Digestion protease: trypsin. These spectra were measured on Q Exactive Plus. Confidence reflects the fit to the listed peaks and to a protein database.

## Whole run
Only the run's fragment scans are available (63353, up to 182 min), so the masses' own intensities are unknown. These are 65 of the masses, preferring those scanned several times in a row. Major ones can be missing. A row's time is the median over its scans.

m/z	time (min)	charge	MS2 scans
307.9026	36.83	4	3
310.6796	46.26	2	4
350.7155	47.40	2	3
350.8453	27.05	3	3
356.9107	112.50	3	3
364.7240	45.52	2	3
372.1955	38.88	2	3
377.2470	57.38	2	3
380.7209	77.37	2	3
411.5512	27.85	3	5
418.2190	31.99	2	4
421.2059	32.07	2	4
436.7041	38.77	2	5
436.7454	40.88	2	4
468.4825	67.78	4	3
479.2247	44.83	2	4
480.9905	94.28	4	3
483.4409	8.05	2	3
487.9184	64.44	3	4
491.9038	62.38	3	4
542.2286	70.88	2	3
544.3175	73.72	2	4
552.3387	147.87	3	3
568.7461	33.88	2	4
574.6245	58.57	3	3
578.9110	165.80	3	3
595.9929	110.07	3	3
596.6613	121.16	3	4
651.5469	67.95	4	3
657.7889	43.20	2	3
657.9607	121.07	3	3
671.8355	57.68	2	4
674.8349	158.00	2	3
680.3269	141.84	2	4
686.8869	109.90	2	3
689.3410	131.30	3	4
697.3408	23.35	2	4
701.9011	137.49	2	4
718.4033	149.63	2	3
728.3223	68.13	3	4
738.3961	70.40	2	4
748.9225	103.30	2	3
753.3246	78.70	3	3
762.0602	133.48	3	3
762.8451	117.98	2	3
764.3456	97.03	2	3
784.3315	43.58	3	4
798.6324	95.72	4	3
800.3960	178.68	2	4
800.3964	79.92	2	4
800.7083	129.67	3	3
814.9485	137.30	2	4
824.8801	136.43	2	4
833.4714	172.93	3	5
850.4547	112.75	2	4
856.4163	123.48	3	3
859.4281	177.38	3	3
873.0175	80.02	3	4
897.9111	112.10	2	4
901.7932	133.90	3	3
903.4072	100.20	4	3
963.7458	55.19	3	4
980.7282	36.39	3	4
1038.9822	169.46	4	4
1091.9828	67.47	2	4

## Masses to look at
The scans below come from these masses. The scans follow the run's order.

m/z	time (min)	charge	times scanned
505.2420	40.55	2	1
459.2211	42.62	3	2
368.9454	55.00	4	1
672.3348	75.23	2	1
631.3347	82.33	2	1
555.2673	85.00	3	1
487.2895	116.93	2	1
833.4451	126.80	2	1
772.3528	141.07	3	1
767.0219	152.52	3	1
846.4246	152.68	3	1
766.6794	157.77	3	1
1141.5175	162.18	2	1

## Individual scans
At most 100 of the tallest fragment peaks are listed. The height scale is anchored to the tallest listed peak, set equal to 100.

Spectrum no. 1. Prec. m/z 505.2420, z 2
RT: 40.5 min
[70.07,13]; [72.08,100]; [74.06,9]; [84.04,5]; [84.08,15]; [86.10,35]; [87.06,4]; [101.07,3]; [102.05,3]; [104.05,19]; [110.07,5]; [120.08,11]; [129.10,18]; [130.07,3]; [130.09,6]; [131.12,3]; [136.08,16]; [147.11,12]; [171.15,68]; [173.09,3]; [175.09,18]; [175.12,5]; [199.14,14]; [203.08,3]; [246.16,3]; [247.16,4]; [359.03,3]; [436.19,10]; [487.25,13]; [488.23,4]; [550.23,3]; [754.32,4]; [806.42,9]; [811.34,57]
Fragment ions: 72.08 -> immonium V, 84.04 -> immonium E-H2O, 84.08 -> immonium K-NH3, 87.06 -> immonium N, 102.05 -> immonium E, 120.08 -> immonium F, 129.10 -> y1-H2O, 130.09 -> y1-NH3, 147.11 -> y1, 171.15 -> a2, 199.14 -> b2, 436.19 -> y3, 550.23 -> y4, 754.32 -> y6, 811.34 -> y7
Candidate peptides: {"VVGGFNC[+57.0215]EK": 0.99}

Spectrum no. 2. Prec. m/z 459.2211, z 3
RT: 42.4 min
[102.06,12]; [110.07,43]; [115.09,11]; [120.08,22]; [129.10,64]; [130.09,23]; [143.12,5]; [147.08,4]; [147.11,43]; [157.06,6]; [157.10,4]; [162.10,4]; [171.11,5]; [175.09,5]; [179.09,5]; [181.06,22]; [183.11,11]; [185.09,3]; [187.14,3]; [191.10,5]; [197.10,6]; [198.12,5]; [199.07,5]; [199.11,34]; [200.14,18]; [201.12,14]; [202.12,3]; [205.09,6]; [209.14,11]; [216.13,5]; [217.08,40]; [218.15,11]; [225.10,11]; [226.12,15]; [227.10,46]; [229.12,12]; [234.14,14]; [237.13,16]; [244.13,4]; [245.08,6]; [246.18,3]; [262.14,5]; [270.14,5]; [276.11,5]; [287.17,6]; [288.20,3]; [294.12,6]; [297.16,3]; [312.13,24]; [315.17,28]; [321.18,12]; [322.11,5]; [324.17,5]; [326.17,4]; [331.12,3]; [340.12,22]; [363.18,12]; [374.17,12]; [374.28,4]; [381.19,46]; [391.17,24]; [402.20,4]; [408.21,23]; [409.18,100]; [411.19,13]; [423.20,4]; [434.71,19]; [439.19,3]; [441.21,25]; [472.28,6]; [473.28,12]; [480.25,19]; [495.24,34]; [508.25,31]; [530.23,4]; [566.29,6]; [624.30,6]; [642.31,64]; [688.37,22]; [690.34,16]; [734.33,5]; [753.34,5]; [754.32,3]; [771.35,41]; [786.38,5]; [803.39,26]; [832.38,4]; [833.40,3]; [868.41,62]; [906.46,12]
Fragment ions: 102.06 -> immonium E, 110.07 -> immonium H, 120.08 -> immonium F, 129.10 -> y1-H2O, 130.09 -> y1-NH3, 147.11 -> y1, 157.10 -> a2, 185.09 -> b2, 197.10 -> internal-SH-CO, 199.11 -> internal-PE-CO, 205.09 -> b4^2+, 209.14 -> internal-HV-CO, 216.13 -> y2-H2O, 225.10 -> internal-SH, 227.10 -> internal-PE, 234.14 -> y2, 237.13 -> internal-HV, 244.13 -> a3, 294.12 -> internal-SSH-H2O, 312.13 -> internal-SSH, 321.18 -> y3, 324.17 -> internal-SHV, 326.17 -> internal-VPE, 374.17 -> internal-PEF, 381.19 -> a4, 391.17 -> b4-H2O, 408.21 -> y4, 409.18 -> b4, 434.71 -> y8^2+, 441.21 -> b8^2+, 480.25 -> a5, 495.24 -> y5, 508.25 -> b5, 624.30 -> y6-H2O, 642.31 -> y6, 753.34 -> y7-H2O, 754.32 -> y7-NH3, 771.35 -> y7, 868.41 -> y8
Candidate peptides: {"PSSHVPEFSSSSK": 0.99}

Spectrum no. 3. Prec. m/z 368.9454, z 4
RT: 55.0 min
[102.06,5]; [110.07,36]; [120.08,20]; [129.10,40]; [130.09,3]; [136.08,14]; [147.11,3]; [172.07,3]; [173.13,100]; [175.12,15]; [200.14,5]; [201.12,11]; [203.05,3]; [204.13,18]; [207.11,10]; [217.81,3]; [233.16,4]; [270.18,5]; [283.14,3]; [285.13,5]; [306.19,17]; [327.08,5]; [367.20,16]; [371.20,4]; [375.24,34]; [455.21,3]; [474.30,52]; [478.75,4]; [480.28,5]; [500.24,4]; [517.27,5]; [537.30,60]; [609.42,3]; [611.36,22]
Fragment ions: 102.06 -> immonium E, 110.07 -> immonium H, 120.08 -> b3-H2O^2+, 175.12 -> y1, 200.14 -> b2, 306.19 -> y5^2+, 371.20 -> b4, 375.24 -> y3, 474.30 -> y4, 478.75 -> y8-NH3^2+, 500.24 -> b5, 611.36 -> y5
Candidate peptides: {"AKGNEQSFHVSLR": 0.99}

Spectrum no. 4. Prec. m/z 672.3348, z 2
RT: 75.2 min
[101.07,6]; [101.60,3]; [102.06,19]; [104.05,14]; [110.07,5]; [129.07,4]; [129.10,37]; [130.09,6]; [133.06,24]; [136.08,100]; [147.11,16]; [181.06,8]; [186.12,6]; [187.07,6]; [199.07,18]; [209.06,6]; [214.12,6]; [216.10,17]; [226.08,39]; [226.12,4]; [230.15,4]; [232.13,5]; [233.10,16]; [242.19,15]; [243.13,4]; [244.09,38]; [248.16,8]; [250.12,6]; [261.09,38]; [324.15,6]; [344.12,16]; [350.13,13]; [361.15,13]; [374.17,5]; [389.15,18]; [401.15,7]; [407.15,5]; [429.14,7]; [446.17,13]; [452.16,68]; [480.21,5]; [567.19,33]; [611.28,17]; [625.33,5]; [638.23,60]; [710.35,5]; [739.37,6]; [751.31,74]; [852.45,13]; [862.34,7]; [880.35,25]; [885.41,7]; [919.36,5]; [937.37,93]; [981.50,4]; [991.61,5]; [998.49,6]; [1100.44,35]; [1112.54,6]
Fragment ions: 102.06 -> immonium E, 104.05 -> immonium M, 133.06 -> y1, 214.12 -> y2-H2O, 232.13 -> y2, 233.10 -> a2, 261.09 -> b2, 374.17 -> b3, 885.41 -> b8, 998.49 -> b9, 1112.54 -> b10
Candidate peptides: {"MELKPGDNLNVN": 0.85}

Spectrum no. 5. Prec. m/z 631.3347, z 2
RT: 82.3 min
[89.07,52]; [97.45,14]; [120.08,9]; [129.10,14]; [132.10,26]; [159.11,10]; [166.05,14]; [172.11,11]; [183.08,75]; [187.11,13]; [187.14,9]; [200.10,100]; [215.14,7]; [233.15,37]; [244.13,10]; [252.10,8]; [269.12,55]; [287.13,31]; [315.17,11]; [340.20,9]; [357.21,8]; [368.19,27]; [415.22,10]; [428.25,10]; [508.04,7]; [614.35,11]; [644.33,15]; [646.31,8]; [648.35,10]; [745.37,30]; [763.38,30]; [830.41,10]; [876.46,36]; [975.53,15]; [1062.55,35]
Fragment ions: 132.10 -> y1, 159.11 -> internal-SV-CO, 172.11 -> a2, 183.08 -> b2-NH3, 187.11 -> internal-SV, 200.10 -> b2, 215.14 -> y2-H2O, 233.15 -> y2, 244.13 -> internal-DK, 269.12 -> b3-H2O, 287.13 -> b3, 315.17 -> internal-QSV, 357.21 -> internal-IDK, 368.19 -> b4-H2O, 415.22 -> internal-SVID, 428.25 -> internal-QSVI, 648.35 -> y6, 745.37 -> y7-H2O, 763.38 -> y7, 876.46 -> y8, 975.53 -> y9, 1062.55 -> y10
Candidate peptides: {"AQSVIDKASETL": 0.99}

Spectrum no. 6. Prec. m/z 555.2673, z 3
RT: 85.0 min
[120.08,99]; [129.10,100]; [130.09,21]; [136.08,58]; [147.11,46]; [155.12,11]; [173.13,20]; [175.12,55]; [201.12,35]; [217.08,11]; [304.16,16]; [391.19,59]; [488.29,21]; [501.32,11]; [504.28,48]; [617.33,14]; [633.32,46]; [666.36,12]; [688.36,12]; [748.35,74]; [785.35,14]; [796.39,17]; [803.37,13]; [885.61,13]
Fragment ions: 120.08 -> immonium F, 173.13 -> a2, 175.12 -> y1, 201.12 -> b2, 217.08 -> internal-SE, 304.16 -> y2, 391.19 -> y3, 504.28 -> y4, 633.32 -> y5, 748.35 -> y6, 785.35 -> b8-H2O, 803.37 -> b8
Candidate peptides: {"ISHSFSGSLDELSER": 0.99}

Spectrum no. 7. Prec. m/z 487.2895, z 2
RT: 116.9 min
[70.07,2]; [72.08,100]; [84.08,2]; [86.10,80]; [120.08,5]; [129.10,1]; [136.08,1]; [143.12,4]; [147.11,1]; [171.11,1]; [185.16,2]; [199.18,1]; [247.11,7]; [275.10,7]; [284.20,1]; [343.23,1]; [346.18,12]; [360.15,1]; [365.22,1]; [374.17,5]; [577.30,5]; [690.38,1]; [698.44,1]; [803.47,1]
Fragment ions: 70.07 -> immonium P, 84.08 -> immonium K-NH3, 86.10 -> immonium L/I, 120.08 -> immonium F, 129.10 -> y1-H2O, 143.12 -> a2, 147.11 -> y1, 171.11 -> b2, 284.20 -> b3, 360.15 -> internal-PDF, 365.22 -> y3, 577.30 -> y5, 690.38 -> y6, 803.47 -> y7
Candidate peptides: {"GIIIPDFAK": 0.85}

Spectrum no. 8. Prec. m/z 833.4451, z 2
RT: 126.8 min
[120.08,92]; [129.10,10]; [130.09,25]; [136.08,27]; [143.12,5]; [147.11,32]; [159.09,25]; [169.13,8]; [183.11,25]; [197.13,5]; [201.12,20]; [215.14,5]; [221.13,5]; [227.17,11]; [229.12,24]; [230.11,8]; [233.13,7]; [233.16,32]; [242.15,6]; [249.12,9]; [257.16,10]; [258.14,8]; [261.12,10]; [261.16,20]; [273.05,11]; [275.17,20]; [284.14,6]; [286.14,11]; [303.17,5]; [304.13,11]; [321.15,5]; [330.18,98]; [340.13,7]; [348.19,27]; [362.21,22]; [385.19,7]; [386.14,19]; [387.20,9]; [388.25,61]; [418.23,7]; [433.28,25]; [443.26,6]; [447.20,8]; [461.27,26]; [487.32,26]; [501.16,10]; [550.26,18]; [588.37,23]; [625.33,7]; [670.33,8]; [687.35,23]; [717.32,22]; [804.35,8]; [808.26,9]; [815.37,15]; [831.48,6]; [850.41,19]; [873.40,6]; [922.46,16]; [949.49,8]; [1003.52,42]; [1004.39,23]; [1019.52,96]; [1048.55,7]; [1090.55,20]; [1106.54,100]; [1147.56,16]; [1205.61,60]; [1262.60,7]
Fragment ions: 120.08 -> immonium F, 129.10 -> y1-H2O, 130.09 -> y1-NH3, 147.11 -> y1, 183.11 -> b2-H2O, 201.12 -> b2, 221.13 -> internal-TF-CO, 233.16 -> internal-FI-CO, 249.12 -> internal-TF, 261.16 -> internal-FI, 330.18 -> b3-H2O, 348.19 -> b3, 362.21 -> internal-TFI, 418.23 -> y4, 433.28 -> a4, 443.26 -> b4-H2O, 461.27 -> b4, 922.46 -> y9, 1019.52 -> y10, 1106.54 -> y11, 1205.61 -> y12
Candidate peptides: {"VTFIVSPGSNFVDGVK": 0.99}

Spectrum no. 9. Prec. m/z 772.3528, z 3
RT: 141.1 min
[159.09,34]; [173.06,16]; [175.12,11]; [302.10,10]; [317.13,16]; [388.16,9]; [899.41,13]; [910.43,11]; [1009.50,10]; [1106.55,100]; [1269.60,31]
Fragment ions: 159.09 -> immonium W, 175.12 -> y1, 317.13 -> b3, 388.16 -> b4, 899.41 -> b8, 910.43 -> y7, 1009.50 -> y8, 1106.55 -> y9, 1269.60 -> y10
Candidate peptides: {"C[+57.0215]GVALDPWM[+15.9949]YPVNEELYSR": 0.90}

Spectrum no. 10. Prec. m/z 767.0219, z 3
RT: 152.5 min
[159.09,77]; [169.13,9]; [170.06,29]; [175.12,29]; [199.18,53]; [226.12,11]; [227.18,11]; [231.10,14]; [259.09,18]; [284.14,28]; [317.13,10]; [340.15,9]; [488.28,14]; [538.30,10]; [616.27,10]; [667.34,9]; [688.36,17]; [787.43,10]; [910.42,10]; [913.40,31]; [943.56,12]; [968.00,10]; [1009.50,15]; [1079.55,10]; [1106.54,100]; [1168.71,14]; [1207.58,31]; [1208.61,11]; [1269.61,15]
Against scan 9, this peptide measures about 15.99 Da lighter. The peaks in common include that scan's b3, y1, y7, y8, y9 and y10.
Fragment ions: 159.09 -> immonium W, 175.12 -> y1, 231.10 -> internal-EE-CO, 259.09 -> internal-EE, 284.14 -> internal-PW, 317.13 -> b3, 538.30 -> y4, 616.27 -> b6, 667.34 -> y5, 910.42 -> y7, 1009.50 -> y8, 1106.54 -> y9, 1269.61 -> y10
Candidate peptides: {"C[+57.0215]GVALDPWMYPVNEELYSR": 0.99}

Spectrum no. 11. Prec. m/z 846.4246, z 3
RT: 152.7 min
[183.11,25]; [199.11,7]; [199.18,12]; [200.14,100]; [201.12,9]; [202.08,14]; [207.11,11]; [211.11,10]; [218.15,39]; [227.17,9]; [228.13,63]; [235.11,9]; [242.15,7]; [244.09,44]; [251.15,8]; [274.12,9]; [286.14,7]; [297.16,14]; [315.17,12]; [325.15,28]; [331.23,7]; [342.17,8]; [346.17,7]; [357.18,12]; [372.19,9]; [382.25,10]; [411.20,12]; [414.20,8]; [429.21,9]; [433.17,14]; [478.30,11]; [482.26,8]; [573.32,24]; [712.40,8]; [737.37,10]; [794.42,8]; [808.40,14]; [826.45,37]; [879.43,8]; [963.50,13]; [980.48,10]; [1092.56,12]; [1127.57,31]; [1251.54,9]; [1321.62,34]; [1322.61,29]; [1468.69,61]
Fragment ions: 200.14 -> a2, 201.12 -> y2-NH3, 202.08 -> internal-NS, 207.11 -> internal-YA-CO, 211.11 -> b2-NH3, 218.15 -> y2, 228.13 -> b2, 235.11 -> internal-YA, 242.15 -> internal-QI, 244.09 -> internal-DQ, 286.14 -> internal-GID, 297.16 -> internal-LNS-H2O, 315.17 -> internal-LNS, 325.15 -> b3-NH3, 331.23 -> y3, 342.17 -> b3, 357.18 -> internal-IDQ, 372.19 -> internal-NSLG, 411.20 -> b4-H2O, 414.20 -> internal-GIDQ, 429.21 -> b4, 478.30 -> y4, 482.26 -> y9^2+, 712.40 -> b7, 826.45 -> y8, 963.50 -> y9, 1092.56 -> y10, 1321.62 -> y12, 1468.69 -> y13
Candidate peptides: {"NLNSLGIDQIFNDEHGGYAFLAK isolated at M+1": 0.99}

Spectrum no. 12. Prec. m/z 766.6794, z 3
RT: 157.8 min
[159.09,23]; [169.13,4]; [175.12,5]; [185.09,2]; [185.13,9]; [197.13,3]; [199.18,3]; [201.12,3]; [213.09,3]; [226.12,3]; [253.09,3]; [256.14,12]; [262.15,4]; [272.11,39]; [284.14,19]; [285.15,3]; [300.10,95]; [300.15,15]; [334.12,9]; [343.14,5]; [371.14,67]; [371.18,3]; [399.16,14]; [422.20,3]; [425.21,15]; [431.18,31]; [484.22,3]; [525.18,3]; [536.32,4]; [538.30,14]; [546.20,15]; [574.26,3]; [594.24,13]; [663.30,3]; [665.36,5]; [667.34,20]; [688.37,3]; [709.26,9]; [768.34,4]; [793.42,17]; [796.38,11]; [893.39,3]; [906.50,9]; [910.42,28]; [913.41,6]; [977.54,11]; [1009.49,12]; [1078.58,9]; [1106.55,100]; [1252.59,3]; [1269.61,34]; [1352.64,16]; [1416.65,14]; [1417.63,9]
Against scan 9, the neutral mass is about 17.02 Da lighter. Recurring here: scan 9's y1, y7, y8, y9 and y10. Moved by the same mass: scan 9's b3 to 300.10, b4 to 371.14.
Fragment ions: 159.09 -> immonium W, 169.13 -> internal-PV-CO, 175.12 -> y1, 185.09 -> internal-DP-CO, 185.13 -> internal-AL, 197.13 -> internal-PV, 213.09 -> internal-DP, 256.14 -> internal-PW-CO, 262.15 -> y2, 272.11 -> a3, 284.14 -> internal-PW, 300.10 -> b3, 334.12 -> internal-WM[+15.9949], 343.14 -> a4, 371.14 -> b4, 399.16 -> internal-DPW, 425.21 -> y3, 431.18 -> internal-PWM[+15.9949], 484.22 -> b5, 538.30 -> y4, 546.20 -> internal-DPWM[+15.9949], 594.24 -> internal-PWM[+15.9949]Y, 667.34 -> y5, 796.38 -> y6, 910.42 -> y7, 1009.49 -> y8, 1106.55 -> y9, 1252.59 -> y10-NH3, 1269.61 -> y10, 1352.64 -> y11-CH4SO, 1416.65 -> y11
Candidate peptides: {"C[+39.9949]GVALDPWM[+15.9949]YPVNEELYSR": 0.65, "C[+39.9949]GVALDPW[+15.9949]MYPVNEELYSR": 0.05}

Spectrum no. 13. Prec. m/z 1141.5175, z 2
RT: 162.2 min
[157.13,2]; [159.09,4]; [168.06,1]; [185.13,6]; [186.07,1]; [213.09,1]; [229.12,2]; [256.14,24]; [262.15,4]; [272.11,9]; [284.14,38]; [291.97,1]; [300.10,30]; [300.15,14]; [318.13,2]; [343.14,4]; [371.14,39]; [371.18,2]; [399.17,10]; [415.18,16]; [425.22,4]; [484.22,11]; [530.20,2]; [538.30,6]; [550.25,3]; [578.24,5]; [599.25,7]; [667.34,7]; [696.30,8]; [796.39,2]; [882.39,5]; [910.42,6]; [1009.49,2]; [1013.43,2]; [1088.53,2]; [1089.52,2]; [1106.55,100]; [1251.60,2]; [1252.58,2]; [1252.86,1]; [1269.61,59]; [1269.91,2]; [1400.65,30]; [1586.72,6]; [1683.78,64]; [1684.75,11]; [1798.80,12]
Compared with scan 10, the neutral mass is about 17.02 Da lighter. The peaks in common include scan 10's y4, y5, y7, y8, y9 and y10. Moved by the same mass: scan 10's b3 to 300.10, b6 to 599.25.
Fragment ions: 157.13 -> internal-AL-CO, 159.09 -> immonium W, 185.13 -> internal-AL, 213.09 -> internal-DP, 229.12 -> internal-LD, 256.14 -> internal-PW-CO, 262.15 -> y2, 272.11 -> a3, 284.14 -> internal-PW, 300.10 -> b3, 300.15 -> internal-ALD, 318.13 -> internal-WM, 343.14 -> a4, 371.14 -> b4, 399.17 -> internal-DPW, 415.18 -> internal-PWM, 425.22 -> y3, 484.22 -> b5, 530.20 -> internal-DPWM, 538.30 -> y4, 578.24 -> internal-PWMY, 599.25 -> b6, 667.34 -> y5, 696.30 -> b7, 796.39 -> y6, 882.39 -> b8, 910.42 -> y7, 1009.49 -> y8, 1013.43 -> b9, 1088.53 -> y9-H2O, 1089.52 -> y9-NH3, 1106.55 -> y9, 1251.60 -> y10-H2O, 1252.58 -> y10-NH3, 1269.61 -> y10, 1400.65 -> y11, 1586.72 -> y12, 1683.78 -> y13, 1798.80 -> y14
Candidate peptides: {"C[+39.9949]GVALDPWMYPVNEELYSR": 0.70}

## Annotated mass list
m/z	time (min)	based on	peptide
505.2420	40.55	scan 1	VVGGFNC[+57.0215]EK
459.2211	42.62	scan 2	PSSHVPEFSSSSK
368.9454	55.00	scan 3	AKGNEQSFHVSLR
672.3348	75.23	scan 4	MELKPGDNLNVN
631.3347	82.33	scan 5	AQSVIDKASETL
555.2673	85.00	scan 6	ISHSFSGSLDELSER
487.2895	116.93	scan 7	GIIIPDFAK
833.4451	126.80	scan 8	VTFIVSPGSNFVDGVK
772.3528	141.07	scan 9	C[+57.0215]GVALDPWM[+15.9949]YPVNEELYSR
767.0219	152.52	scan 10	C[+57.0215]GVALDPWMYPVNEELYSR
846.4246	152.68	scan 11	NLNSLGIDQIFNDEHGGYAFLAK isolated at M+1
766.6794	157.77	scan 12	C[+39.9949]GVALDPWM[+15.9949]YPVNEELYSR (uncertain)
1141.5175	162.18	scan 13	C[+39.9949]GVALDPWMYPVNEELYSR (uncertain)